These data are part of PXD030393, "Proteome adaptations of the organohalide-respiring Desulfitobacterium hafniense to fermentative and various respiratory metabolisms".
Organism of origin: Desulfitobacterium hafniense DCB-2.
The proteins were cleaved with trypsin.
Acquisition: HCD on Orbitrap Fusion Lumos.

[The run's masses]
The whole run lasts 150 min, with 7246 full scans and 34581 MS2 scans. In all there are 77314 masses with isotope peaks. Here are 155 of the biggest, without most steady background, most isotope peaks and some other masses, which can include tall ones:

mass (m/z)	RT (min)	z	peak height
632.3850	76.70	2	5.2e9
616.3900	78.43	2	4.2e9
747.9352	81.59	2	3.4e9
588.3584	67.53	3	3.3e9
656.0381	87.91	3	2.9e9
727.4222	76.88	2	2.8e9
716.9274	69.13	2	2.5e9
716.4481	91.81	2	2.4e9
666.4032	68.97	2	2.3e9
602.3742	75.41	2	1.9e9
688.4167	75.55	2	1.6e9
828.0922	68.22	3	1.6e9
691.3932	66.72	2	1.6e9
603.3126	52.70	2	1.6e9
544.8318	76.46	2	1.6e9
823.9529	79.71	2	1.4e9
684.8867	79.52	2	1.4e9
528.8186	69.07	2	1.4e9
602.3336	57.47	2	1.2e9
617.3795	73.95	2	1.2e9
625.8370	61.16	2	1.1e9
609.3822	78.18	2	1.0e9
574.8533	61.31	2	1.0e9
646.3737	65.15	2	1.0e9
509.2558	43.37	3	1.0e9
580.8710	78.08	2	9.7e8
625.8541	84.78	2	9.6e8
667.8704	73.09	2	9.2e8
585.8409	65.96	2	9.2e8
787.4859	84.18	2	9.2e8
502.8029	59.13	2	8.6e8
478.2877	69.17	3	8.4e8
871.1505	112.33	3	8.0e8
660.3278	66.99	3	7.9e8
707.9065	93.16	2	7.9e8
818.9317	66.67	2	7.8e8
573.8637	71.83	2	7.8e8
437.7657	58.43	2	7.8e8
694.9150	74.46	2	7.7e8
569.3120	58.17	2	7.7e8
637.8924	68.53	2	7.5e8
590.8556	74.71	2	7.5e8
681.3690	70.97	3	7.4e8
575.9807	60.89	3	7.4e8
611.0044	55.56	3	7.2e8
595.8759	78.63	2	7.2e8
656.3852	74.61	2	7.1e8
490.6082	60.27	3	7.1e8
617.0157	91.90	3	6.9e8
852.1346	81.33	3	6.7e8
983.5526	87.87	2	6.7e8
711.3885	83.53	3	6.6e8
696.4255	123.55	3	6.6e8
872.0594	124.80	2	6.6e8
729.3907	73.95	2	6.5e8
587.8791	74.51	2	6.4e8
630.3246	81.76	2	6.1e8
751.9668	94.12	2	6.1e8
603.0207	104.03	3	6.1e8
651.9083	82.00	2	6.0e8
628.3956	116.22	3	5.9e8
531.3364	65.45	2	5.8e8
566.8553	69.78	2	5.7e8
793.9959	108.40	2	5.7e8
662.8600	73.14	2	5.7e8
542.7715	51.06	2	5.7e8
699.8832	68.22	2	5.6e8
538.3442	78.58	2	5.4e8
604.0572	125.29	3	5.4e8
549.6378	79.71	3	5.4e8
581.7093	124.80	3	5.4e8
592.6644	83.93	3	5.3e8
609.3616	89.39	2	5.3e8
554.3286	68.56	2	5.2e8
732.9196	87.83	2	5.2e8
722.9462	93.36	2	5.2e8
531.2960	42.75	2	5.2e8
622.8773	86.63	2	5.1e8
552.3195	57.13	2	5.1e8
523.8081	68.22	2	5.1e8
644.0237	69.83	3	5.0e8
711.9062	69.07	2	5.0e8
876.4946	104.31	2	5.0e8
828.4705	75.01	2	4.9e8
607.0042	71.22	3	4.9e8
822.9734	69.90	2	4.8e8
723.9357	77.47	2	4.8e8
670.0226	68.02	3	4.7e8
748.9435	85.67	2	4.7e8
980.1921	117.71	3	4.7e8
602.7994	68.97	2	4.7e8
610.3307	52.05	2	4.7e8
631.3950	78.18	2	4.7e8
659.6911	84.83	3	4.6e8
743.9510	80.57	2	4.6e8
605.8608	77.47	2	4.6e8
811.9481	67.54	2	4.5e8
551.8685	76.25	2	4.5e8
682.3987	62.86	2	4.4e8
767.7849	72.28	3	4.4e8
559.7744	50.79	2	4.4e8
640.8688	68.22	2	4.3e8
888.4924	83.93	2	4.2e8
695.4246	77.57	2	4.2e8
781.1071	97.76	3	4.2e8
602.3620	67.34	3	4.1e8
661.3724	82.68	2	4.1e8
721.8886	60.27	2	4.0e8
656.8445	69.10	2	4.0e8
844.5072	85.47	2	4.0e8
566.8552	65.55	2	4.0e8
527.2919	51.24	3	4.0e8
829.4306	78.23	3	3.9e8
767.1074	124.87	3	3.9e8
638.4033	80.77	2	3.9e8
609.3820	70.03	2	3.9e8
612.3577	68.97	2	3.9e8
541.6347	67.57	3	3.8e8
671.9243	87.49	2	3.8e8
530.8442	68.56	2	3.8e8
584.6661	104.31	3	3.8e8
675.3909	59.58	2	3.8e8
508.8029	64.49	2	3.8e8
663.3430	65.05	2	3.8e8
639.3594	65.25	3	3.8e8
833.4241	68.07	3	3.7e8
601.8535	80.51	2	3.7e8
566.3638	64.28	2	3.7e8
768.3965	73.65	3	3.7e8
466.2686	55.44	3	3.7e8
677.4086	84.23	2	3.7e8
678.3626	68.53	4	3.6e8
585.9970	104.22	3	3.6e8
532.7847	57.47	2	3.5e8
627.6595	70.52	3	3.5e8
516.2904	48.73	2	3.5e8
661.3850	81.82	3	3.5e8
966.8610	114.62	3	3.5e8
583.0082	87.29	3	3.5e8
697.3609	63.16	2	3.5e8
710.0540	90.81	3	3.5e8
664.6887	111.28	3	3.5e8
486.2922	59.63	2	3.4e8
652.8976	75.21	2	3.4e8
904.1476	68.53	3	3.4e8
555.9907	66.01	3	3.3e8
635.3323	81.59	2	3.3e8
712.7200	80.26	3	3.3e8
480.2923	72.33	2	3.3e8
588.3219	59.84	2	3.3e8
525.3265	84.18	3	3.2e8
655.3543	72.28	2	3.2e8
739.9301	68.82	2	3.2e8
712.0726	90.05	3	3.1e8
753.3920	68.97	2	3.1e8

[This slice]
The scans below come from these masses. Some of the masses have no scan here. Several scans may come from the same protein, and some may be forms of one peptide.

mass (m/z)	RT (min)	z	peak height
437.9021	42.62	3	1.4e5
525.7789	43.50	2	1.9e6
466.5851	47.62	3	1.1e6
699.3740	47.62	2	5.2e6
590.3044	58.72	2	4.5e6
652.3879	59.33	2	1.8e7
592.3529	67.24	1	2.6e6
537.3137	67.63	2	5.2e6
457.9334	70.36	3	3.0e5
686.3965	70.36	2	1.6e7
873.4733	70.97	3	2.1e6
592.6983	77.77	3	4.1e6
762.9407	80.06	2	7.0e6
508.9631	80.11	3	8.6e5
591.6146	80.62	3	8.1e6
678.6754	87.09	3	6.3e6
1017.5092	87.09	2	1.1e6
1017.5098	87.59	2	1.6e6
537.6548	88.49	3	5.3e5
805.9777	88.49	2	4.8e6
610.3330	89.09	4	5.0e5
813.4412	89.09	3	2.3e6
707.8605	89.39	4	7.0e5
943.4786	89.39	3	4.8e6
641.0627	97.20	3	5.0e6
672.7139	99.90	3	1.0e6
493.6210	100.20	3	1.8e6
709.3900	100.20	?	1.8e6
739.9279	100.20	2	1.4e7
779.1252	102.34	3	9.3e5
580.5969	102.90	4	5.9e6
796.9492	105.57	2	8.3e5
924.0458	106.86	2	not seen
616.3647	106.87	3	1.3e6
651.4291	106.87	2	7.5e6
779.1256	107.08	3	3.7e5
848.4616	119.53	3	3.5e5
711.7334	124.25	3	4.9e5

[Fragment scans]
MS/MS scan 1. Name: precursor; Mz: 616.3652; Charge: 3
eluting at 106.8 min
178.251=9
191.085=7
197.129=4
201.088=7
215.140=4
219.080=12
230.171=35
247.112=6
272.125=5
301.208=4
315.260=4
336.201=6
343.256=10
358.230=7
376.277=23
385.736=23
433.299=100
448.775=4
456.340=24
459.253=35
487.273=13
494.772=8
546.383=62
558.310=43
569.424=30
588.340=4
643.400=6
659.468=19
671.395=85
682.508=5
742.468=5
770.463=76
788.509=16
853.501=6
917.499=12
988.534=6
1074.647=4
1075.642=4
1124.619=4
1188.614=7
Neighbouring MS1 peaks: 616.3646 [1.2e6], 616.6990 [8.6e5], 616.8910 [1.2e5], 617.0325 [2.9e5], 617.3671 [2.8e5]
Putative peptide: (tmt)-QEALVM(ox)AAEIIGK(tmt)
P(correct): 99%
Protein: 4Fe-4S ferredoxin-type domain-containing protein (Dhaf_2910, B8FYL0)
Peak annotations: 191.085 [M(ox)A-CO internal] | 201.088 [EA internal] | 219.080 [M(ox)A internal] | 230.171 [whole tag] | 247.112 [VM(ox) internal] | 272.125 [AAE internal] | 358.230 [b1] | 376.277 [y1] | 433.299 [y2] | 487.273 [b2] | 546.383 [y3] | 558.310 [b3] | 643.400 [a4] | 659.468 [y4] | 671.395 [b4] | 742.468 [a5] | 770.463 [b5] | 788.509 [y5] | 853.501 [b6-CH4SO] | 917.499 [b6] | 988.534 [b7] | 1124.619 [b9-CH4SO] | 1188.614 [b9]

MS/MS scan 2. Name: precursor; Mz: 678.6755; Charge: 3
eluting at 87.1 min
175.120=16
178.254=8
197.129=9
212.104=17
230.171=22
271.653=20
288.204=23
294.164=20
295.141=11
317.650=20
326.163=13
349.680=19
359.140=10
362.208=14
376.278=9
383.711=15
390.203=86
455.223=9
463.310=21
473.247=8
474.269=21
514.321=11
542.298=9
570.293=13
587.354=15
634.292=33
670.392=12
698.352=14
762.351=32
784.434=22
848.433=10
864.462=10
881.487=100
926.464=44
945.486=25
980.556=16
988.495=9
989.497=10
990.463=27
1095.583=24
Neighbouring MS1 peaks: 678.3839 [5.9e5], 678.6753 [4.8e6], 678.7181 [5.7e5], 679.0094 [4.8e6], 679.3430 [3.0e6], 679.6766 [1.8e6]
Putative peptide: (tmt)-C(cam)PM(ox)QIDVPNM(ox)IGELR
P(correct): 99%
Protein: 4Fe-4S ferredoxin-type domain-containing protein (Dhaf_2910, B8FYL0)
Peak annotations: 175.120 [y1] | 230.171 [whole tag] | 288.204 [y2] | 359.140 [PNM(ox) internal] | 362.208 [a1] | 390.203 [b1] | 473.247 [y8²⁺] | 474.269 [y4] | 570.293 [b3-CH4SO] | 587.354 [y5] | 634.292 [b3] | 670.392 [y6-CH4SO] | 698.352 [b4-CH4SO] | 762.351 [b4] | 784.434 [y7-CH4SO] | 848.433 [y7] | 881.487 [y8-CH4SO] | 926.464 [b6-CH4SO] | 945.486 [y8] | 980.556 [y9-CH4SO] | 990.463 [b6] | 1095.583 [y10-CH4SO]

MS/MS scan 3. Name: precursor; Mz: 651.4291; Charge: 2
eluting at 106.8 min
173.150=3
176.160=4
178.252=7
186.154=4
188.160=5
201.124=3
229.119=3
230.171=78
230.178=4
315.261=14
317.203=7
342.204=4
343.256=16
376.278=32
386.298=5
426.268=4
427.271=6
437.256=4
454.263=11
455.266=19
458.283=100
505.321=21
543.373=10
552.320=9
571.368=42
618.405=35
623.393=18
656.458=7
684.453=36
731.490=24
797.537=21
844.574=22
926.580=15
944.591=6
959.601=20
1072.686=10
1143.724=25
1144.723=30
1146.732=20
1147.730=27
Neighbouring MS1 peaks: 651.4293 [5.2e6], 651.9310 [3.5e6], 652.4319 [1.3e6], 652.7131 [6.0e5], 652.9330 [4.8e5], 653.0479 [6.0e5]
Putative peptide: (tmt)-LDIILEK(tmt)
P(correct): 99%
Protein: Uncharacterized protein (Dhaf_2216, B8FSN8)
Peak annotations: 201.124 [DI-CO internal] | 229.119 [DI internal] | 230.171 [whole tag] | 315.261 [a1] | 342.204 [DII internal] | 343.256 [b1] | 376.278 [y1] | 458.283 [b2] | 505.321 [y2] | 543.373 [a3] | 571.368 [b3] | 618.405 [y3] | 656.458 [a4] | 684.453 [b4] | 731.490 [y4] | 797.537 [b5] | 844.574 [y5] | 926.580 [b6] | 959.601 [y6]

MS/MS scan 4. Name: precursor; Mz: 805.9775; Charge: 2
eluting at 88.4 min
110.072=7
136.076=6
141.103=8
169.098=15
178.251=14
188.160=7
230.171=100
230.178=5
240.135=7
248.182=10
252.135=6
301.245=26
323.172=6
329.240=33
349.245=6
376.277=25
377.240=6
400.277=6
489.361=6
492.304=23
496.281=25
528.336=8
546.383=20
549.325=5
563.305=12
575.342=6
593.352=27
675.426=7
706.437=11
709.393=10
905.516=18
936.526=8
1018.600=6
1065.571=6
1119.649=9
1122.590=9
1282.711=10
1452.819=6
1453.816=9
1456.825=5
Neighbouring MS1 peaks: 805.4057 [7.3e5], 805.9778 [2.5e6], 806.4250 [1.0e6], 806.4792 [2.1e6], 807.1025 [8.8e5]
Putative peptide: (tmt)-VYTITEEGLK(tmt)
P(correct): 99%
Protein: Transcriptional regulator, PadR-like family (Dhaf_0838, B8FX15)
Peak annotations: 136.076 [imm Y] | 230.171 [whole tag] | 301.245 [a1] | 329.240 [b1] | 376.277 [y1] | 489.361 [y2] | 492.304 [b2] | 546.383 [y3] | 575.342 [b3-H2O] | 593.352 [b3] | 675.426 [y4] | 706.437 [b4] | 905.516 [y6] | 936.526 [b6] | 1018.600 [y7] | 1065.571 [b7] | 1119.649 [y8] | 1122.590 [b8] | 1282.711 [y9]

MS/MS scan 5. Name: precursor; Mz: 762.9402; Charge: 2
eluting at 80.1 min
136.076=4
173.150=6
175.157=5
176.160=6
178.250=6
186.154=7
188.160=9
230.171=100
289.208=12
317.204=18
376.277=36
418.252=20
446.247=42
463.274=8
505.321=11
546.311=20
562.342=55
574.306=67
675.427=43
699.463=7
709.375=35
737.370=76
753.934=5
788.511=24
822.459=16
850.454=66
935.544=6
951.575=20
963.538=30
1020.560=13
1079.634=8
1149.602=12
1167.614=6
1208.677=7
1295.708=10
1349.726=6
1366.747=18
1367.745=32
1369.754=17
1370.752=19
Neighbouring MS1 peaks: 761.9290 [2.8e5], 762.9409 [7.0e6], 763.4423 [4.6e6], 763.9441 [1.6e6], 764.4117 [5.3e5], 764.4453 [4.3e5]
Putative peptide: (tmt)-SEQYLLGEK(tmt)
P(correct): 99%
Protein: Putative Se/S carrier protein-like domain-containing protein (Dhaf_3909, B8FSD6)
Peak annotations: 136.076 [imm Y] | 230.171 [whole tag] | 289.208 [a1] | 317.204 [b1] | 376.277 [y1] | 418.252 [a2] | 446.247 [b2] | 505.321 [y2] | 546.311 [a3] | 562.342 [y3] | 574.306 [b3] | 675.427 [y4] | 709.375 [a4] | 737.370 [b4] | 753.934 [parent-H2O²⁺] | 788.511 [y5] | 822.459 [a5] | 850.454 [b5] | 935.544 [a6] | 951.575 [y6] | 963.538 [b6] | 1020.560 [b7] | 1079.634 [y7] | 1149.602 [b8] | 1208.677 [y8]

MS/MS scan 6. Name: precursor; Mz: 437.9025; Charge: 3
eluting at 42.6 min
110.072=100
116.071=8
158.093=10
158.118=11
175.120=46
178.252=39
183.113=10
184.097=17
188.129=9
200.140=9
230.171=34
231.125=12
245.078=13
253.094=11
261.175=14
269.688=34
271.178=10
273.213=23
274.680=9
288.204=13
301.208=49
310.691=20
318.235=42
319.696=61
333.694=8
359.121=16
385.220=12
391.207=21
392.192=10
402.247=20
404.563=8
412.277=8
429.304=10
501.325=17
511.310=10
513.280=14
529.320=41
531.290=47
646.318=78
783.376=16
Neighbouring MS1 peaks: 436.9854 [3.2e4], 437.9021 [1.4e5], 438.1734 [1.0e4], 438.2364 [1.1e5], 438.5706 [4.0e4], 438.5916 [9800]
Putative peptide: (tmt)-AK(succ)HDENIR
P(correct): 90%
Protein: 4Fe-4S ferredoxin-type domain-containing protein (Dhaf_2910, B8FYL0)
Peak annotations: 110.072 [imm H] | 158.093 [y1-NH3] | 175.120 [y1] | 230.171 [whole tag] | 245.078 [DE internal] | 253.094 [HD internal] | 271.178 [y2-NH3] | 273.213 [a1] | 288.204 [y2] | 301.208 [b1] | 333.694 [b3²⁺] | 359.121 [DEN internal] | 385.220 [y3-NH3] | 391.207 [b4²⁺] | 392.192 [y6²⁺] | 402.247 [y3] | 501.325 [a2] | 511.310 [b2-H2O] | 513.280 [y4-H2O] | 529.320 [b2] | 531.290 [y4] | 646.318 [y5] | 783.376 [y6]

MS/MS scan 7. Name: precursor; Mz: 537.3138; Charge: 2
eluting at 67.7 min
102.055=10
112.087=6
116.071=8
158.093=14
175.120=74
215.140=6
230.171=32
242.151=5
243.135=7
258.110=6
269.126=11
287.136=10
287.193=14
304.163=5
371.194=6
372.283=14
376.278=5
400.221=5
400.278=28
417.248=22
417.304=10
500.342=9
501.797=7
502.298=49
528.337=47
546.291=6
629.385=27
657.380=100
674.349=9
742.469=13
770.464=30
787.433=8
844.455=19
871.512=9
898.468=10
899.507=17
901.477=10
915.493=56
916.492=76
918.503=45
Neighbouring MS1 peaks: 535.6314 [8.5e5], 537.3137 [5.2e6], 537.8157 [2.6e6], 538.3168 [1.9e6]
Putative peptide: (tmt)-GLQELER
P(correct): 99%
Protein: DUF1015 domain-containing protein (Dhaf_4577, B8FWT0)
Peak annotations: 102.055 [imm E] | 112.087 [imm R-NH3] | 158.093 [y1-NH3] | 175.120 [y1] | 215.140 [EL-CO internal] | 230.171 [whole tag] | 242.151 [LQ internal] | 243.135 [EL internal] | 258.110 [QE internal] | 287.136 [y2-NH3] | 287.193 [b1] | 304.163 [y2] | 371.194 [LQE internal] | 372.283 [a2] | 400.221 [y3-NH3] | 400.278 [b2] | 417.248 [y3] | 500.342 [a3] | 528.337 [b3] | 546.291 [y4] | 629.385 [a4] | 657.380 [b4] | 674.349 [y5] | 742.469 [a5] | 770.464 [b5] | 787.433 [y6] | 871.512 [a6] | 899.507 [b6]

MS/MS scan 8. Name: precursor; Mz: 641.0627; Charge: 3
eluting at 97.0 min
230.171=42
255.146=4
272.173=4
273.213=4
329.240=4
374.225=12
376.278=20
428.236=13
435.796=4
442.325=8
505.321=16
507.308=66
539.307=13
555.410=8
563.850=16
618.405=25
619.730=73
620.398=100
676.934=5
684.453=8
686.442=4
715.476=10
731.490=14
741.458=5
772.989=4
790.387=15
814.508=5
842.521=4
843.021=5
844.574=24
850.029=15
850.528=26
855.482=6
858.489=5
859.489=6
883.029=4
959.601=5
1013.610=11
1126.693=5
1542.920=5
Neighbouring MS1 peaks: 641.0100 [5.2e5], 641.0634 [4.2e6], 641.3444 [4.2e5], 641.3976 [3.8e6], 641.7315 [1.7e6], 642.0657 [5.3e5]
Compared with scan 3, the neutral mass is about 619.32 Da heavier. The peaks in common include scan 3's y1, y2, y3, y4, y5 and y6.
Putative peptide: (tmt)-M(ox)DK(tmt)LDIILEK(tmt)
P(correct): 99%
Protein: Uncharacterized protein (Dhaf_2216, B8FSN8)
Peak annotations: 230.171 [whole tag] | 376.278 [y1] | 428.236 [b2-CH4SO] | 505.321 [y2] | 539.307 [b5²⁺] | 618.405 [y3] | 619.730 [parent-CH4SO³⁺] | 715.476 [y8²⁺] | 731.490 [y4] | 772.989 [y9²⁺] | 844.574 [y5] | 959.601 [y6] | 1013.610 [b5-CH4SO] | 1126.693 [b6-CH4SO]

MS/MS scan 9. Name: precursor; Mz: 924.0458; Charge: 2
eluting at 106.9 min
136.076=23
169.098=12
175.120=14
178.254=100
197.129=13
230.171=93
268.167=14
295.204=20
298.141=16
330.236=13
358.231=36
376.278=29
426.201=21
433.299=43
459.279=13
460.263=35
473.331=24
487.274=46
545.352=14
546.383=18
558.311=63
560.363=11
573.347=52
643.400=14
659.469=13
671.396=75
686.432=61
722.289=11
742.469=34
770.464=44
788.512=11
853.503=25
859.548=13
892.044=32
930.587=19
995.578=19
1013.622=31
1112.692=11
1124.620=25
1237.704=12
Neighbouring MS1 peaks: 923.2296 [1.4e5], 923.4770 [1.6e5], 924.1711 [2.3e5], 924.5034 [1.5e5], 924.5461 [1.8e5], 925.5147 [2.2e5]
The same neutral mass as scan 1, in a different charge state and at about the same time. Shared peaks include scan 1's b3, b4, b5, y1, y2, y3, y4 and y5.
Putative peptide: (tmt)-QEALVM(ox)AAEIIGK(tmt)
P(correct): 99%
Protein: 4Fe-4S ferredoxin-type domain-containing protein (Dhaf_2910, B8FYL0)
Peak annotations: 230.171 [whole tag] | 330.236 [a1] | 358.231 [b1] | 376.278 [y1] | 433.299 [y2] | 459.279 [a2] | 487.274 [b2] | 546.383 [y3] | 558.311 [b3] | 643.400 [a4] | 659.469 [y4] | 671.396 [b4] | 742.469 [a5] | 770.464 [b5] | 788.512 [y5] | 853.503 [b6-CH4SO] | 859.548 [y6] | 892.044 [parent-CH4SO²⁺] | 930.587 [y7] | 995.578 [b8-CH4SO] | 1013.622 [y8-CH4SO] | 1112.692 [y9-CH4SO] | 1124.620 [b9-CH4SO] | 1237.704 [b10-CH4SO]

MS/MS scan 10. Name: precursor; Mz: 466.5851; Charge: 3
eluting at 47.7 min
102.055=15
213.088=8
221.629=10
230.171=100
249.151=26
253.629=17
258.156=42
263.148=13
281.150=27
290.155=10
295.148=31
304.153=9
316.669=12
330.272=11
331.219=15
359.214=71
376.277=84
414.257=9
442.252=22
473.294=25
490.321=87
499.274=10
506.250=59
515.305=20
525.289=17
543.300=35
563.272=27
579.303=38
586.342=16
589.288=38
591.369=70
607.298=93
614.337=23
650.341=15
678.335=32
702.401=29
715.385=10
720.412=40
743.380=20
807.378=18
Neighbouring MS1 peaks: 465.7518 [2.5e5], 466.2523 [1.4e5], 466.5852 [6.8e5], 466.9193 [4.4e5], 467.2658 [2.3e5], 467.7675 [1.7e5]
Putative peptide: (tmt)-EM(ox)TAETNK(tmt)
P(correct): 99%
Protein: Transcriptional regulator, PadR-like family (Dhaf_0838, B8FX15)
Peak annotations: 102.055 [imm E] | 230.171 [whole tag] | 331.219 [a1] | 359.214 [b1] | 376.277 [y1] | 442.252 [b2-CH4SO] | 473.294 [y2-NH3] | 490.321 [y2] | 506.250 [b2] | 543.300 [b3-CH4SO] | 579.303 [a3] | 589.288 [b3-H2O] | 591.369 [y3] | 607.298 [b3] | 614.337 [b4-CH4SO] | 650.341 [a4] | 678.335 [b4] | 702.401 [y4-H2O] | 720.412 [y4] | 743.380 [b5-CH4SO] | 807.378 [b5]

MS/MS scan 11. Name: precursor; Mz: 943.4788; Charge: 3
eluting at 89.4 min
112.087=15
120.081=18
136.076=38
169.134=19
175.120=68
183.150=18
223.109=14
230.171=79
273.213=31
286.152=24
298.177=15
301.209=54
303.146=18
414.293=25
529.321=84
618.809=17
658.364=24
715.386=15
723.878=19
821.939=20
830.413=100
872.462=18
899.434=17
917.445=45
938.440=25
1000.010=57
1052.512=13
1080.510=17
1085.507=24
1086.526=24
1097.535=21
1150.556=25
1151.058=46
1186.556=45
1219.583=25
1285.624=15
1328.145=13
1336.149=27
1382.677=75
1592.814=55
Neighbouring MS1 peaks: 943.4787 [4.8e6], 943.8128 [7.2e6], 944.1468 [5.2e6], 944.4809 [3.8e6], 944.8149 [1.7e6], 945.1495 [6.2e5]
Putative peptide: (tmt)-ALDEGDSYRPLPVTFSTTC(cam)SVQR
P(correct): 99%
Protein: Uncharacterized protein (Dhaf_4204, B8FTW9)
Peak annotations: 112.087 [imm R-NH3] | 120.081 [imm F] | 136.076 [imm Y] | 175.120 [y1] | 230.171 [whole tag] | 273.213 [a1] | 286.152 [y2-NH3] | 298.177 [PVT internal] | 301.209 [b1] | 414.293 [b2] | 529.321 [b3] | 618.809 [b9²⁺] | 658.364 [b4] | 715.386 [b5] | 723.878 [b11²⁺] | 821.939 [b13²⁺] | 830.413 [b6] | 872.462 [b14²⁺] | 899.434 [b7-H2O] | 917.445 [b7] | 938.440 [y8] | 1000.010 [y17²⁺] | 1052.512 [a8] | 1080.510 [b8] | 1085.507 [y9] | 1150.556 [y20²⁺] | 1151.058 [y20²⁺ isotope] | 1186.556 [y10] | 1219.583 [b9-NH3] | 1285.624 [y11] | 1382.677 [y12] | 1592.814 [y14]

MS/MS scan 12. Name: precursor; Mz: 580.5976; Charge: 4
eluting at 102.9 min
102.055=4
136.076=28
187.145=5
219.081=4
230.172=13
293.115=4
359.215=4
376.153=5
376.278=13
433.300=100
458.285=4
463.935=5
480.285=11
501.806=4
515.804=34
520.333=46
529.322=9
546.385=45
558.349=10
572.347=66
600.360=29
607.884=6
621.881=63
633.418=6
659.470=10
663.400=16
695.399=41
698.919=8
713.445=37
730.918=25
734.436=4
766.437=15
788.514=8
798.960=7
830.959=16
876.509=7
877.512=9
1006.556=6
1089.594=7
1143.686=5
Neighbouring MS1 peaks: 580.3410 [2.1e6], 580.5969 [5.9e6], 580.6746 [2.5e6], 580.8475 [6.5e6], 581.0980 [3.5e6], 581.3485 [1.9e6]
Against scan 9, this peptide measures about 472.28 Da heavier. Recurring here: that scan's y1, y2, y3, y4 and y5. Moved by the same mass: that scan's b4 to 1143.686 (b6 here).
Putative peptide: (tmt)-DK(tmt)QEALVM(ox)AAEIIGK(tmt)
P(correct): 99%
Protein: 4Fe-4S ferredoxin-type domain-containing protein (Dhaf_2910, B8FYL0)
Peak annotations: 102.055 [imm E] | 219.081 [M(ox)A internal] | 230.172 [whole tag] | 376.278 [y1] | 433.300 [y2] | 480.285 [b4²⁺] | 515.804 [b5²⁺] | 546.385 [y3] | 572.347 [b6²⁺] | 621.881 [b7²⁺] | 659.470 [y4] | 695.399 [b8²⁺] | 730.918 [b9²⁺] | 766.437 [b10²⁺] | 788.514 [y5] | 830.959 [b11²⁺] | 1143.686 [b6]

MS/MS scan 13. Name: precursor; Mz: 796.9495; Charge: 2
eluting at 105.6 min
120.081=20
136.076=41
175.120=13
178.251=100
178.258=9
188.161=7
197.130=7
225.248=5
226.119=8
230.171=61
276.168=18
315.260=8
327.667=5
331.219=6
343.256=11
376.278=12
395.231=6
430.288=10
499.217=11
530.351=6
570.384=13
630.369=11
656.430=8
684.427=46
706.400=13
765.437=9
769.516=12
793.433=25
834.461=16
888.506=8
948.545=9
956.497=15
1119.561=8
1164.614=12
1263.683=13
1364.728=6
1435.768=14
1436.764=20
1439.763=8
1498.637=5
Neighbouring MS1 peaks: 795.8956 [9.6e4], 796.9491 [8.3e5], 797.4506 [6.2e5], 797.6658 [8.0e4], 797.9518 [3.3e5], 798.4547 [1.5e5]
Putative peptide: (tmt)-TVFEQILGAETR
P(correct): 99%
Protein: Transcriptional regulator, TetR family (Dhaf_2179, B8FSK2)
Peak annotations: 120.081 [imm F] | 175.120 [y1] | 230.171 [whole tag] | 276.168 [y2] | 331.219 [b1] | 430.288 [b2] | 706.400 [b4] | 834.461 [b5]

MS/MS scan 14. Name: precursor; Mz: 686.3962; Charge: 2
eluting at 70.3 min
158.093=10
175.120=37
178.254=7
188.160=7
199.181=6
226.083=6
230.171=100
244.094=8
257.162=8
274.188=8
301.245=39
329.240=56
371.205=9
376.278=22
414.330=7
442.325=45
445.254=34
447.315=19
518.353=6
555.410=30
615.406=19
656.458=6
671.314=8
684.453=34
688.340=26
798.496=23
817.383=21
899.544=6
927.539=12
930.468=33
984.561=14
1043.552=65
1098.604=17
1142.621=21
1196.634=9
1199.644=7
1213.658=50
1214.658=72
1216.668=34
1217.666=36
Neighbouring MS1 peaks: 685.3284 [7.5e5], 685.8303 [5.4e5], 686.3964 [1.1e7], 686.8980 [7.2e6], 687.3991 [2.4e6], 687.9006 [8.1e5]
Putative peptide: (tmt)-VIIENEGNVR
P(correct): 99%
Protein: 4Fe-4S ferredoxin-type domain-containing protein (Dhaf_2910, B8FYL0)
Peak annotations: 158.093 [y1-NH3] | 175.120 [y1] | 226.083 [EN-H2O internal] | 230.171 [whole tag] | 244.094 [EN internal] | 257.162 [y2-NH3] | 274.188 [y2] | 301.245 [a1] | 329.240 [b1] | 371.205 [y3-NH3] | 414.330 [a2] | 442.325 [b2] | 445.254 [y4] | 555.410 [b3] | 656.458 [a4] | 671.314 [y6-NH3] | 684.453 [b4] | 688.340 [y6] | 798.496 [b5] | 817.383 [y7] | 899.544 [a6] | 927.539 [b6] | 930.468 [y8] | 984.561 [b7] | 1043.552 [y9] | 1098.604 [b8]

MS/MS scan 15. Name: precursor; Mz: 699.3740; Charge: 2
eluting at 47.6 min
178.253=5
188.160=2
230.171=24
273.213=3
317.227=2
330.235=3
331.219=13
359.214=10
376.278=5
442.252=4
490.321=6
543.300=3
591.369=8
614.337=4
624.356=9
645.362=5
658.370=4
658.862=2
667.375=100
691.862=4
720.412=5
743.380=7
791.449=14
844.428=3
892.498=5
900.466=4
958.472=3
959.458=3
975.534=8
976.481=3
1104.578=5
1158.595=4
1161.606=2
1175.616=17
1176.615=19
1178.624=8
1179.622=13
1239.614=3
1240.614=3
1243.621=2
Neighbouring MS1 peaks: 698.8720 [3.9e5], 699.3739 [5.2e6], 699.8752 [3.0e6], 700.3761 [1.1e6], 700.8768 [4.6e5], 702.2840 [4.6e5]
The same neutral mass as scan 10, in a different charge state and at about the same time. The peaks in common include that scan's b1, y1, y2, y3 and y4.
Putative peptide: (tmt)-EM(ox)TAETNK(tmt)
P(correct): 99%
Protein: Transcriptional regulator, PadR-like family (Dhaf_0838, B8FX15)
Peak annotations: 230.171 [whole tag] | 331.219 [a1] | 359.214 [b1] | 376.278 [y1] | 442.252 [b2-CH4SO] | 490.321 [y2] | 543.300 [b3-CH4SO] | 591.369 [y3] | 614.337 [b4-CH4SO] | 667.375 [parent-CH4SO²⁺] | 720.412 [y4] | 743.380 [b5-CH4SO] | 791.449 [y5] | 844.428 [b6-CH4SO] | 892.498 [y6] | 958.472 [b7-CH4SO] | 975.534 [y7-CH4SO]

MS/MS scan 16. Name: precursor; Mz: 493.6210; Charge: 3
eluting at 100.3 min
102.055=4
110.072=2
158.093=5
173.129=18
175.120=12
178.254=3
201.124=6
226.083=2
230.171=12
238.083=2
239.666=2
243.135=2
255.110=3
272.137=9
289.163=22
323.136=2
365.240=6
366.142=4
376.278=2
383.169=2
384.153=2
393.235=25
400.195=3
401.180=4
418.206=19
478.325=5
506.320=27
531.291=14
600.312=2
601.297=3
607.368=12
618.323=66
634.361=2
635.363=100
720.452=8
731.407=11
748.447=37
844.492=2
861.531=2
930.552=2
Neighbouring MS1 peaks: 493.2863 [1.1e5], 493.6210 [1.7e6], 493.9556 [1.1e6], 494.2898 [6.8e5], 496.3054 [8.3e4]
Putative peptide: (tmt)-YIELISIENR
P(correct): 99%
Protein: Transcriptional regulator, PadR-like family (Dhaf_0838, B8FX15)
Peak annotations: 102.055 [imm E] | 158.093 [y1-NH3] | 173.129 [IS-CO internal] | 175.120 [y1] | 201.124 [IS internal] | 230.171 [whole tag] | 243.135 [IE internal] | 272.137 [y2-NH3] | 289.163 [y2] | 365.240 [a1] | 393.235 [b1] | 400.195 [y3-H2O] | 401.180 [y3-NH3] | 418.206 [y3] | 478.325 [a2] | 506.320 [b2] | 531.291 [y4] | 600.312 [y5-H2O] | 601.297 [y5-NH3] | 607.368 [a3] | 618.323 [y5] | 635.363 [b3] | 720.452 [a4] | 731.407 [y6] | 748.447 [b4] | 844.492 [y7] | 861.531 [b5] | 930.552 [b6-H2O]

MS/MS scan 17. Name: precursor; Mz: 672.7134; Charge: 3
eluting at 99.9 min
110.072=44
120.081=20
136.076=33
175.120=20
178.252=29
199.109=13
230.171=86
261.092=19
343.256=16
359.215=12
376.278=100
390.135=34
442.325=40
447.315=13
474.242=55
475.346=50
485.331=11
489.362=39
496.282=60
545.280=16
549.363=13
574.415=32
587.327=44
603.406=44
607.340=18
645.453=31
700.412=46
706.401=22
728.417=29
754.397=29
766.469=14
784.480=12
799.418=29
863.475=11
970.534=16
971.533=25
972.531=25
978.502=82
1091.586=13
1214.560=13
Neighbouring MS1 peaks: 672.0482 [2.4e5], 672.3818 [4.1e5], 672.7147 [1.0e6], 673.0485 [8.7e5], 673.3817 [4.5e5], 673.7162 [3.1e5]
Putative peptide: (tmt)-EDIIYDIANHNLK(tmt)
P(correct): 99%
Protein: Transcriptional regulator, TetR family (Dhaf_2179, B8FSK2)
Peak annotations: 110.072 [imm H] | 136.076 [imm Y] | 230.171 [whole tag] | 359.215 [b1] | 376.278 [y1] | 474.242 [b2] | 489.362 [y2] | 587.327 [b3] | 603.406 [y3] | 700.412 [b4] | 706.401 [y10-H2O²⁺] | 863.475 [b5] | 978.502 [b6] | 1091.586 [b7]

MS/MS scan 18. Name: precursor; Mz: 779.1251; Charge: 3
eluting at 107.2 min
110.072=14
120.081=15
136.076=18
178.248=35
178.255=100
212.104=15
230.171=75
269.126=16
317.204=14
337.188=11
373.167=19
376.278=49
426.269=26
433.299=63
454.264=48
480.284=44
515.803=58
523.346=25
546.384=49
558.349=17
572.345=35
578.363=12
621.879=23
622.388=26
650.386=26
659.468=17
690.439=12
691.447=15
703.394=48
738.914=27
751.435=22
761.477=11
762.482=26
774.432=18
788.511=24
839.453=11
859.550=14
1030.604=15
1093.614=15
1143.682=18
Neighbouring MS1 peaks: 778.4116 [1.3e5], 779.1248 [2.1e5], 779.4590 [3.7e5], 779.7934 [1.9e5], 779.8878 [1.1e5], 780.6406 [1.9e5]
Relative to scan 12, this peptide measures about 15.99 Da heavier. The peaks in common include that scan's b6, b6²⁺, b7²⁺, y1, y2, y3, y4 and y5. Moved by the same mass, divided by the ion's charge: that scan's b8²⁺ to 703.394, b9²⁺ to 738.914, b10²⁺ to 774.432.
Putative peptide: (tmt)-DK(tmt)QEALVM(diox)AAEIIGK(tmt)
P(correct): 90%
Protein: 4Fe-4S ferredoxin-type domain-containing protein (Dhaf_2910, B8FYL0)
Peak annotations: 230.171 [whole tag] | 317.204 [a1] | 376.278 [y1] | 433.299 [y2] | 480.284 [b4²⁺] | 515.803 [b5²⁺] | 546.384 [y3] | 572.345 [b6²⁺] | 621.879 [b7²⁺] | 659.468 [y4] | 703.394 [b8²⁺] | 738.914 [b9²⁺] | 774.432 [b10²⁺] | 788.511 [y5] | 859.550 [y6] | 1030.604 [b5] | 1093.614 [y8] | 1143.682 [b6]

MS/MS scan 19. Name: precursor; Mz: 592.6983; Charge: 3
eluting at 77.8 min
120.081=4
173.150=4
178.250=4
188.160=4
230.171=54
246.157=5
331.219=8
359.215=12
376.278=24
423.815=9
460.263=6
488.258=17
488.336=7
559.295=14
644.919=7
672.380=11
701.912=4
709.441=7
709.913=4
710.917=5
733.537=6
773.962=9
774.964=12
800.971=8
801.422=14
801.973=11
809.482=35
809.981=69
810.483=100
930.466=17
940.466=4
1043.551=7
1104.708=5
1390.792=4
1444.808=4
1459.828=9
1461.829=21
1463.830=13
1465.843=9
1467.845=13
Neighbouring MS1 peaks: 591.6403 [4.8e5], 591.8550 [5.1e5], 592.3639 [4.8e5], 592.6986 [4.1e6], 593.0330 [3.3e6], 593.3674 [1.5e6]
Putative peptide: (tmt)-EEALEEIK(tmt)K(tmt)
P(correct): 99%
Protein: DUF1015 domain-containing protein (Dhaf_4577, B8FWT0)
Peak annotations: 230.171 [whole tag] | 331.219 [a1] | 359.215 [b1] | 376.278 [y1] | 423.815 [y3²⁺] | 460.263 [a2] | 488.258 [b2] | 488.336 [y4²⁺] | 559.295 [b3] | 644.919 [y7²⁺] | 672.380 [b4] | 709.441 [y8²⁺] | 733.537 [y2] | 801.422 [b5] | 930.466 [b6] | 1043.551 [b7] | 1104.708 [y5]

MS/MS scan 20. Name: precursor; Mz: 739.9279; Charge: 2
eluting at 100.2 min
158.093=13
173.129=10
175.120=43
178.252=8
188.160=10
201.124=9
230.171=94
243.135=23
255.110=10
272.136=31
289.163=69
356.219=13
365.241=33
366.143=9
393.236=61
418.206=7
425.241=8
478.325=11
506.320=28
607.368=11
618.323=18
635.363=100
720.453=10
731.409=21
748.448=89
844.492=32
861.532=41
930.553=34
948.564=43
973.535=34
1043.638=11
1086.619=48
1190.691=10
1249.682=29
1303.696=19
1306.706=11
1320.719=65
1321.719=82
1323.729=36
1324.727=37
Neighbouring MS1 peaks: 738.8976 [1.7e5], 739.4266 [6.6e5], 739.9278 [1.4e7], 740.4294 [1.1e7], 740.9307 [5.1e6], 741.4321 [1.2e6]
The same neutral mass as scan 16, in a different charge state and at about the same time. The peaks in common include that scan's b4, b5, y1, y2, y3, y5, y6 and y7.
Putative peptide: (tmt)-YIELISIENR
P(correct): 99%
Protein: Transcriptional regulator, PadR-like family (Dhaf_0838, B8FX15)
Peak annotations: 158.093 [y1-NH3] | 173.129 [IS-CO internal] | 175.120 [y1] | 201.124 [IS internal] | 230.171 [whole tag] | 243.135 [IE internal] | 272.136 [y2-NH3] | 289.163 [y2] | 356.219 [IEL internal] | 365.241 [a1] | 393.236 [b1] | 418.206 [y3] | 478.325 [a2] | 506.320 [b2] | 607.368 [a3] | 618.323 [y5] | 635.363 [b3] | 720.453 [a4] | 731.409 [y6] | 748.448 [b4] | 844.492 [y7] | 861.532 [b5] | 930.553 [b6-H2O] | 948.564 [b6] | 973.535 [y8] | 1043.638 [b7-H2O] | 1086.619 [y9] | 1190.691 [b8]

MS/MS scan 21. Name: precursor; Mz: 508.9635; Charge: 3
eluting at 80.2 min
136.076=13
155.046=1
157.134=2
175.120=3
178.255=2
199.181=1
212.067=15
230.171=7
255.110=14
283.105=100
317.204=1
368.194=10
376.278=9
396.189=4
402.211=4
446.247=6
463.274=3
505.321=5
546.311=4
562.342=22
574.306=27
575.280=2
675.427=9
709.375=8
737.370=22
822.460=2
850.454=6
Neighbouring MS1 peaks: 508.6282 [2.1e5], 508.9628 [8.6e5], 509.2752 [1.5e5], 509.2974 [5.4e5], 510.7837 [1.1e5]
The same neutral mass as scan 5, at another charge and at about the same time. Shared peaks include that scan's b2, b3, b4, b5, y1, y2, y3 and y4.
Putative peptide: (tmt)-SEQYLLGEK(tmt)
P(correct): 99%
Protein: Putative Se/S carrier protein-like domain-containing protein (Dhaf_3909, B8FSD6)
Peak annotations: 136.076 [imm Y] | 230.171 [whole tag] | 317.204 [b1] | 376.278 [y1] | 446.247 [b2] | 505.321 [y2] | 546.311 [a3] | 562.342 [y3] | 574.306 [b3] | 675.427 [y4] | 709.375 [a4] | 737.370 [b4] | 822.460 [a5] | 850.454 [b5]

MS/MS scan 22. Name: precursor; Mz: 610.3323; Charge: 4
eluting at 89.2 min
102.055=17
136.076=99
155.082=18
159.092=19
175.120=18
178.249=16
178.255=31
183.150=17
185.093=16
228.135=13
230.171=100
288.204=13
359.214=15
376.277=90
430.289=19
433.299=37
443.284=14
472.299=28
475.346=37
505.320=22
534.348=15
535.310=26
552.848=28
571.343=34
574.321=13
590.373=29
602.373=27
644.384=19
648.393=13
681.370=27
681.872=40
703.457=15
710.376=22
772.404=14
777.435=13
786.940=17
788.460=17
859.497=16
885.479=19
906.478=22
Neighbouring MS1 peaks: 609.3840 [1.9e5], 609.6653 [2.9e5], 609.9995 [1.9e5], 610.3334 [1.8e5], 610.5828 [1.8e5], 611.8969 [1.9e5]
Putative peptide: (tmt)-SFALEEIGNTPYRPEEK(tmt)
P(correct): 99%
Protein: DUF1015 domain-containing protein (Dhaf_4577, B8FWT0)
Peak annotations: 102.055 [imm E] | 136.076 [imm Y] | 230.171 [whole tag] | 376.277 [y1] | 505.320 [y2] | 535.310 [b3] | 574.321 [y7²⁺] | 648.393 [b4] | 681.872 [y9²⁺] | 710.376 [y10²⁺] | 777.435 [b5] | 906.478 [b6]

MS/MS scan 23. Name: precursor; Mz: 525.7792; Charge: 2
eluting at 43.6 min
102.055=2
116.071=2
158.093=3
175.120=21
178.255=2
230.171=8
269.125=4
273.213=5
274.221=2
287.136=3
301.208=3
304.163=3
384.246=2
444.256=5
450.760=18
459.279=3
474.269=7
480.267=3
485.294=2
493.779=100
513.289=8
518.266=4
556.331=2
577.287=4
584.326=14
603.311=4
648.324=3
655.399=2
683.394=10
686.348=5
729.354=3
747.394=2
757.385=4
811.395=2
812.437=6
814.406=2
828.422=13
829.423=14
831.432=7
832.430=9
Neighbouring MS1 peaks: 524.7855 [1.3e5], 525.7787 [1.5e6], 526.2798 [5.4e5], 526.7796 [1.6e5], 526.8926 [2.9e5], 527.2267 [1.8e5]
Putative peptide: (tmt)-AM(ox)EAVER
P(correct): 99%
Protein: 4Fe-4S ferredoxin-type domain-containing protein (Dhaf_2910, B8FYL0)
Peak annotations: 102.055 [imm E] | 158.093 [y1-NH3] | 175.120 [y1] | 230.171 [whole tag] | 273.213 [a1] | 287.136 [y2-NH3] | 301.208 [b1] | 304.163 [y2] | 384.246 [b2-CH4SO] | 474.269 [y4] | 493.779 [parent-CH4SO²⁺] | 513.289 [b3-CH4SO] | 577.287 [b3] | 584.326 [b4-CH4SO] | 603.311 [y5] | 648.324 [b4] | 683.394 [b5-CH4SO] | 686.348 [y6-CH4SO] | 747.394 [b5] | 812.437 [b6-CH4SO]

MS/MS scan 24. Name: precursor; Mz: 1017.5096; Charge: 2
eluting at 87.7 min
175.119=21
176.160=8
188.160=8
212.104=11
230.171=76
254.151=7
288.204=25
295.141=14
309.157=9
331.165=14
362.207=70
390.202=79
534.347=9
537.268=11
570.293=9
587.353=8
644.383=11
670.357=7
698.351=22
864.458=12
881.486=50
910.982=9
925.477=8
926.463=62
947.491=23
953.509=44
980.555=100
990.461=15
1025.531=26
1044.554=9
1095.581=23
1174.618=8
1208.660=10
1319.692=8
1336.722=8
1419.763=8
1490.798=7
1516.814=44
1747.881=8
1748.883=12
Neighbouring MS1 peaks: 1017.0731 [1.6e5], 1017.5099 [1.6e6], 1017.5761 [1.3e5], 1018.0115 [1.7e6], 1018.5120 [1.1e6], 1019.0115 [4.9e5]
The same neutral mass as scan 2, at another charge. Shared peaks include scan 2's b1, b6, y1, y2 and y5.
Putative peptide: (tmt)-C(cam)PM(ox)QIDVPNM(ox)IGELR
P(correct): 90%
Protein: 4Fe-4S ferredoxin-type domain-containing protein (Dhaf_2910, B8FYL0)
Peak annotations: 175.119 [y1] | 230.171 [whole tag] | 288.204 [y2] | 362.207 [a1] | 390.202 [b1] | 570.293 [b3-CH4SO] | 587.353 [y5] | 698.351 [b4-CH4SO] | 881.486 [y8-CH4SO] | 926.463 [b6-CH4SO] | 980.555 [y9-CH4SO] | 990.461 [b6] | 1025.531 [b7-CH4SO] | 1044.554 [y9] | 1095.581 [y10-CH4SO] | 1208.660 [y11-CH4SO] | 1336.722 [y12-CH4SO]

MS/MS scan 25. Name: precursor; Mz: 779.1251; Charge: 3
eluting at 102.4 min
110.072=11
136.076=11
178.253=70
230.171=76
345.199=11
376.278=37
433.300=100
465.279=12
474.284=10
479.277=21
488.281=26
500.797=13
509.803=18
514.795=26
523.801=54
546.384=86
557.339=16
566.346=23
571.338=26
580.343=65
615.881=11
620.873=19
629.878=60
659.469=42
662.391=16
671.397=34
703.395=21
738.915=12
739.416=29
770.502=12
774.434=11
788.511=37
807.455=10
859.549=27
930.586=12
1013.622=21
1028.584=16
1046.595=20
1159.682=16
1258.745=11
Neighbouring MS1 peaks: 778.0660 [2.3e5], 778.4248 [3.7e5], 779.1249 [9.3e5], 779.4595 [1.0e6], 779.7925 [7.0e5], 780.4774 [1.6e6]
Same precursor as scan 18, but 5 min earlier. Recurring here: scan 18's b9²⁺, b10²⁺, y1, y2, y3, y4, y5 and y6.
Putative peptide: (tmt)-DK(tmt)QEALVM(diox)AAEIIGK(tmt)
P(correct): 85%
Protein: 4Fe-4S ferredoxin-type domain-containing protein (Dhaf_2910, B8FYL0)
Peak annotations: 230.171 [whole tag] | 345.199 [b1] | 376.278 [y1] | 433.300 [y2] | 546.384 [y3] | 659.469 [y4] | 703.395 [b8²⁺] | 738.915 [b9²⁺] | 770.502 [y5-H2O] | 774.434 [b10²⁺] | 788.511 [y5] | 859.549 [y6] | 930.586 [y7]

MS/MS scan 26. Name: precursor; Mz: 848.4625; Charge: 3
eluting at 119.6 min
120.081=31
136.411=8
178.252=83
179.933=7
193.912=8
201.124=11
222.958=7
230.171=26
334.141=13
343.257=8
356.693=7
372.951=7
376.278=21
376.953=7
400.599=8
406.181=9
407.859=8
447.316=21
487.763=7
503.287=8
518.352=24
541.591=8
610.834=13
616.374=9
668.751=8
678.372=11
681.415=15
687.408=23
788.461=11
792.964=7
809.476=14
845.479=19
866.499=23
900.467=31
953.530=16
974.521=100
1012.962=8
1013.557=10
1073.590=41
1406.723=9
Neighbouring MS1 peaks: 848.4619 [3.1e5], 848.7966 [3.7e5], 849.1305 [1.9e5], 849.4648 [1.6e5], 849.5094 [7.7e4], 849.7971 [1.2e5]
Putative peptide: (tmt)-IC(cam)LATGEVFADALSGGAYAAK(tmt)
P(correct): 99%
Protein: Ig domain protein group 2 domain protein (Dhaf_1849, B8FQK0)
Peak annotations: 120.081 [imm F] | 201.124 [LS internal] | 230.171 [whole tag] | 334.141 [FAD internal] | 343.257 [b1] | 376.278 [y1] | 447.316 [y2] | 503.287 [b2] | 518.352 [y3] | 616.374 [b3] | 681.415 [y4] | 687.408 [b4] | 788.461 [b5] | 809.476 [y6] | 845.479 [b6] | 866.499 [y7] | 953.530 [y8] | 974.521 [b7] | 1073.590 [b8] | 1406.723 [b11]

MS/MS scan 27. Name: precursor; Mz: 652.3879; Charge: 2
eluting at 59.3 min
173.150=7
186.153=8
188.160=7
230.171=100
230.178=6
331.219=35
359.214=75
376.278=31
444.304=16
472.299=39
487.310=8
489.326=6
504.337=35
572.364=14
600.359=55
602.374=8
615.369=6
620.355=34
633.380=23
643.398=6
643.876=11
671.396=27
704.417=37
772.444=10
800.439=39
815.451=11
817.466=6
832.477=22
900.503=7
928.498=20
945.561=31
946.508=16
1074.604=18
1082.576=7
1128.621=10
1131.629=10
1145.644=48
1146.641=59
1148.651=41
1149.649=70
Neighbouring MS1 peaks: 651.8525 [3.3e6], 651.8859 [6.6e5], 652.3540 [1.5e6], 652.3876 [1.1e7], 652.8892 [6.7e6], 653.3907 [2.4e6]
Putative peptide: (tmt)-ELQAEQK(tmt)
P(correct): 99%
Protein: Uncharacterized protein (Dhaf_2216, B8FSN8)
Peak annotations: 230.171 [whole tag] | 331.219 [a1] | 359.214 [b1] | 376.278 [y1] | 444.304 [a2] | 472.299 [b2] | 487.310 [y2-NH3] | 504.337 [y2] | 572.364 [a3] | 600.359 [b3] | 615.369 [y3-H2O] | 633.380 [y3] | 643.398 [a4] | 643.876 [parent-NH3²⁺] | 671.396 [b4] | 704.417 [y4] | 772.444 [a5] | 800.439 [b5] | 815.451 [y5-NH3] | 832.477 [y5] | 900.503 [a6] | 928.498 [b6] | 945.561 [y6]

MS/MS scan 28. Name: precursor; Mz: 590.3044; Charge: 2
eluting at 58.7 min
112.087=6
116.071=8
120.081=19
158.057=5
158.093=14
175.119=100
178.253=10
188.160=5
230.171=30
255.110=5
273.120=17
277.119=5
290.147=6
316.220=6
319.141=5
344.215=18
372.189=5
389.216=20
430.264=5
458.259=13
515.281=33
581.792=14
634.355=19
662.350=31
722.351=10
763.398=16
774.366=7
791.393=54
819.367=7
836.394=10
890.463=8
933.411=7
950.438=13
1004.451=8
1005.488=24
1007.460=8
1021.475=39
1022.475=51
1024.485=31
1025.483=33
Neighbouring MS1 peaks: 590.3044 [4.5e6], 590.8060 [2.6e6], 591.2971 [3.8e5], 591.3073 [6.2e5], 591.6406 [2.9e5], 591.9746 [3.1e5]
Putative peptide: (tmt)-NNGFEVDR
P(correct): 99%
Protein: Arsenical resistance operon trans-acting repressor ArsD (Dhaf_1190, B8G133)
Peak annotations: 112.087 [imm R-NH3] | 120.081 [imm F] | 158.093 [y1-NH3] | 175.119 [y1] | 230.171 [whole tag] | 273.120 [y2-NH3] | 277.119 [FE internal] | 290.147 [y2] | 316.220 [a1] | 319.141 [NGF internal] | 344.215 [b1] | 372.189 [y3-NH3] | 389.216 [y3] | 430.264 [a2] | 458.259 [b2] | 515.281 [b3] | 581.792 [parent-NH3²⁺] | 634.355 [a4] | 662.350 [b4] | 722.351 [y6] | 763.398 [a5] | 774.366 [b5-NH3] | 791.393 [b5] | 819.367 [y7-NH3] | 836.394 [y7] | 890.463 [b6] | 1005.488 [b7]

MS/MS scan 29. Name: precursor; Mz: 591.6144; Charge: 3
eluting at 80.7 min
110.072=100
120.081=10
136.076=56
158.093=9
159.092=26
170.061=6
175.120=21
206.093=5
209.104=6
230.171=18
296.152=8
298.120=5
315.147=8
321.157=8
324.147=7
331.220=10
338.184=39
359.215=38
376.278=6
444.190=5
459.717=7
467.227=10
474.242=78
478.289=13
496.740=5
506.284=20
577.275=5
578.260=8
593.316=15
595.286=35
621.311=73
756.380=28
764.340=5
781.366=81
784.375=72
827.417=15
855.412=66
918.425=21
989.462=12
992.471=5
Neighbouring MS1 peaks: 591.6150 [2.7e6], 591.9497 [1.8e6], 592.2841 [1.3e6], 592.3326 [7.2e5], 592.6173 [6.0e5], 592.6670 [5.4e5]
Putative peptide: (tmt)-EDFYAHWQEYR
P(correct): 99%
Protein: Uncharacterized protein (Dhaf_4204, B8FTW9)
Peak annotations: 110.072 [imm H] | 120.081 [imm F] | 136.076 [imm Y] | 158.093 [y1-NH3] | 159.092 [imm W] | 175.120 [y1] | 209.104 [AH internal] | 230.171 [whole tag] | 296.152 [HW-CO internal] | 315.147 [WQ internal] | 321.157 [y2-NH3] | 324.147 [HW internal] | 331.220 [a1] | 338.184 [y2] | 359.215 [b1] | 444.190 [WQE internal] | 459.717 [y6²⁺] | 467.227 [y3] | 474.242 [b2] | 496.740 [b6²⁺] | 577.275 [y4-H2O] | 578.260 [y4-NH3] | 593.316 [a3] | 595.286 [y4] | 621.311 [b3] | 756.380 [a4] | 764.340 [y5-NH3] | 781.366 [y5] | 784.375 [b4] | 827.417 [a5] | 855.412 [b5] | 918.425 [y6] | 989.462 [y7] | 992.471 [b6]

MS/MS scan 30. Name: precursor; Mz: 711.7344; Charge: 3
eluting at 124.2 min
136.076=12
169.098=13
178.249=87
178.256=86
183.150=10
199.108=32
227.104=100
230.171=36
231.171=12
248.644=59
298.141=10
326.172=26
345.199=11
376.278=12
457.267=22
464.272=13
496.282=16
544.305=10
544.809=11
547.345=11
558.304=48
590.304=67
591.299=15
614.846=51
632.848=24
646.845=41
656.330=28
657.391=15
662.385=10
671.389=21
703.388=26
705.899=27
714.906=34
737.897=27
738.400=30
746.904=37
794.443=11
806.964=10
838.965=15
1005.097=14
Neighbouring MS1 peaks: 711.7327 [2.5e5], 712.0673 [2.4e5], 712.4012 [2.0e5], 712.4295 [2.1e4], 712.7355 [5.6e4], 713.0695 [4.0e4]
Putative peptide: unassigned

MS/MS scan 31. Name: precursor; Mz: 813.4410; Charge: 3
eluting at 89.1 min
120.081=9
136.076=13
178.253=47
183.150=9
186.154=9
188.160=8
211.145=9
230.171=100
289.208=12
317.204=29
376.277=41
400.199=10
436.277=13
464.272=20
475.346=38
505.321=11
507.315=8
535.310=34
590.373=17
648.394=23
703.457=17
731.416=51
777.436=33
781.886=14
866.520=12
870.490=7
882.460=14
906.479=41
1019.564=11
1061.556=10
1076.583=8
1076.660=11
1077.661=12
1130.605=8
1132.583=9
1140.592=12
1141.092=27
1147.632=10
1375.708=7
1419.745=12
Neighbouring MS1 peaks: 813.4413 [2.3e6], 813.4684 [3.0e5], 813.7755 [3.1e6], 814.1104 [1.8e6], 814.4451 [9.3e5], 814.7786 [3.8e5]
The same neutral mass as scan 22, in a different charge state and at about the same time. Shared peaks include scan 22's b3, b4, b5, b6, y1 and y2.
Putative peptide: (tmt)-SFALEEIGNTPYRPEEK(tmt)
P(correct): 99%
Protein: DUF1015 domain-containing protein (Dhaf_4577, B8FWT0)
Peak annotations: 120.081 [imm F] | 136.076 [imm Y] | 230.171 [whole tag] | 289.208 [a1] | 317.204 [b1] | 376.277 [y1] | 436.277 [a2] | 464.272 [b2] | 505.321 [y2] | 507.315 [a3] | 535.310 [b3] | 648.394 [b4] | 731.416 [y4] | 777.436 [b5] | 870.490 [y5-NH3] | 906.479 [b6] | 1019.564 [b7] | 1061.556 [y16²⁺] | 1076.583 [b8] | 1130.605 [y7-NH3] | 1147.632 [y7] | 1419.745 [y10]

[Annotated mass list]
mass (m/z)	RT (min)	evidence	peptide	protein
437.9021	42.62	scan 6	(tmt)-AK(succ)HDENIR	4Fe-4S ferredoxin-type domain-containing protein (B8FYL0)
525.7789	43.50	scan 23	(tmt)-AM(ox)EAVER	4Fe-4S ferredoxin-type domain-containing protein (B8FYL0)
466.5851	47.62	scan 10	(tmt)-EM(ox)TAETNK(tmt)	Transcriptional regulator, PadR-like family (B8FX15)
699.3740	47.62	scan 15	(tmt)-EM(ox)TAETNK(tmt)	Transcriptional regulator, PadR-like family (B8FX15)
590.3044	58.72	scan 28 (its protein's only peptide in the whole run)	(tmt)-NNGFEVDR	Arsenical resistance operon trans-acting repressor ArsD (B8G133) (rests on one peptide)
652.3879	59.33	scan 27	(tmt)-ELQAEQK(tmt)	Uncharacterized protein (B8FSN8)
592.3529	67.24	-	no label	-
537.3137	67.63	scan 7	(tmt)-GLQELER	DUF1015 domain-containing protein (B8FWT0)
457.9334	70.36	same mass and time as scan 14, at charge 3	(tmt)-VIIENEGNVR	4Fe-4S ferredoxin-type domain-containing protein (B8FYL0)
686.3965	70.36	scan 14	(tmt)-VIIENEGNVR	4Fe-4S ferredoxin-type domain-containing protein (B8FYL0)
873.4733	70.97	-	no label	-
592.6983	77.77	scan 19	(tmt)-EEALEEIK(tmt)K(tmt)	DUF1015 domain-containing protein (B8FWT0)
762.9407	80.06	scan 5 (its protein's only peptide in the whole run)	(tmt)-SEQYLLGEK(tmt)	Putative Se/S carrier protein-like domain-containing protein (B8FSD6) (rests on one peptide)
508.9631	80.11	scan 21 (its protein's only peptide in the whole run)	(tmt)-SEQYLLGEK(tmt)	Putative Se/S carrier protein-like domain-containing protein (B8FSD6) (rests on one peptide)
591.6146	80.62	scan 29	(tmt)-EDFYAHWQEYR	Uncharacterized protein (B8FTW9)
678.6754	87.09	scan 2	(tmt)-C(cam)PM(ox)QIDVPNM(ox)IGELR	4Fe-4S ferredoxin-type domain-containing protein (B8FYL0)
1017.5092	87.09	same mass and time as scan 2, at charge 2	(tmt)-C(cam)PM(ox)QIDVPNM(ox)IGELR	4Fe-4S ferredoxin-type domain-containing protein (B8FYL0)
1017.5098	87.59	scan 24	(tmt)-C(cam)PM(ox)QIDVPNM(ox)IGELR	4Fe-4S ferredoxin-type domain-containing protein (B8FYL0)
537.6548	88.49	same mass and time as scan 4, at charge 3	(tmt)-VYTITEEGLK(tmt)	Transcriptional regulator, PadR-like family (B8FX15)
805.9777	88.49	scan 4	(tmt)-VYTITEEGLK(tmt)	Transcriptional regulator, PadR-like family (B8FX15)
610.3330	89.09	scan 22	(tmt)-SFALEEIGNTPYRPEEK(tmt)	DUF1015 domain-containing protein (B8FWT0)
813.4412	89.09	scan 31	(tmt)-SFALEEIGNTPYRPEEK(tmt)	DUF1015 domain-containing protein (B8FWT0)
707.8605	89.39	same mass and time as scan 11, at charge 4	(tmt)-ALDEGDSYRPLPVTFSTTC(cam)SVQR	Uncharacterized protein (B8FTW9)
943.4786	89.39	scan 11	(tmt)-ALDEGDSYRPLPVTFSTTC(cam)SVQR	Uncharacterized protein (B8FTW9)
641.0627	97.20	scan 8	(tmt)-M(ox)DK(tmt)LDIILEK(tmt)	Uncharacterized protein (B8FSN8)
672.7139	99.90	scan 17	(tmt)-EDIIYDIANHNLK(tmt)	Transcriptional regulator, TetR family (B8FSK2)
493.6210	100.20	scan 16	(tmt)-YIELISIENR	Transcriptional regulator, PadR-like family (B8FX15)
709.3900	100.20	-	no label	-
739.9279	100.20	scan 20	(tmt)-YIELISIENR	Transcriptional regulator, PadR-like family (B8FX15)
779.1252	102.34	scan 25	(tmt)-DK(tmt)QEALVM(diox)AAEIIGK(tmt)	4Fe-4S ferredoxin-type domain-containing protein (B8FYL0)
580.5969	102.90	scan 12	(tmt)-DK(tmt)QEALVM(ox)AAEIIGK(tmt)	4Fe-4S ferredoxin-type domain-containing protein (B8FYL0)
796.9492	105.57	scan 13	(tmt)-TVFEQILGAETR	Transcriptional regulator, TetR family (B8FSK2)
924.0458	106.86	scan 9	(tmt)-QEALVM(ox)AAEIIGK(tmt)	4Fe-4S ferredoxin-type domain-containing protein (B8FYL0)
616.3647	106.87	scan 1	(tmt)-QEALVM(ox)AAEIIGK(tmt)	4Fe-4S ferredoxin-type domain-containing protein (B8FYL0)
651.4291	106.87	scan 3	(tmt)-LDIILEK(tmt)	Uncharacterized protein (B8FSN8)
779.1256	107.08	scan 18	(tmt)-DK(tmt)QEALVM(diox)AAEIIGK(tmt)	4Fe-4S ferredoxin-type domain-containing protein (B8FYL0)
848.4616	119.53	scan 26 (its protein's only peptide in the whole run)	(tmt)-IC(cam)LATGEVFADALSGGAYAAK(tmt)	Ig domain protein group 2 domain protein (B8FQK0) (rests on one peptide)
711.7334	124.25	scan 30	no label	-

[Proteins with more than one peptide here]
- Scans 1, 2, 6, 9, 12, 14, 18, 23, 24 and 25: 6 peptides of 4Fe-4S ferredoxin-type domain-containing protein (Dhaf_2910, B8FYL0). These scans cover residues 15-22, 71-77, 87-101, 213-222 and 376-390 of its 400 residues.
- Scans 3, 8 and 27: 3 peptides of Uncharacterized protein (Dhaf_2216, B8FSN8). These scans cover residues 1-10 and 27-33 of its 80 residues.
- Scans 4, 10, 15, 16 and 20: 3 peptides of Transcriptional regulator, PadR-like family (Dhaf_0838, B8FX15). These scans cover residues 68-77, 199-208 and 279-286 of its 305 residues.
- Scans 7, 19, 22 and 31: 3 peptides of DUF1015 domain-containing protein (Dhaf_4577, B8FWT0). These scans cover residues 31-39, 277-293 and 355-361 of its 411 residues.
- Scans 11 and 29: 2 peptides of Uncharacterized protein (Dhaf_4204, B8FTW9). These scans cover residues 35-45 and 52-74 of its 99 residues.
- Scans 13 and 17: 2 peptides of Transcriptional regulator, TetR family (Dhaf_2179, B8FSK2). These scans cover residues 58-70 and 95-106 of its 192 residues.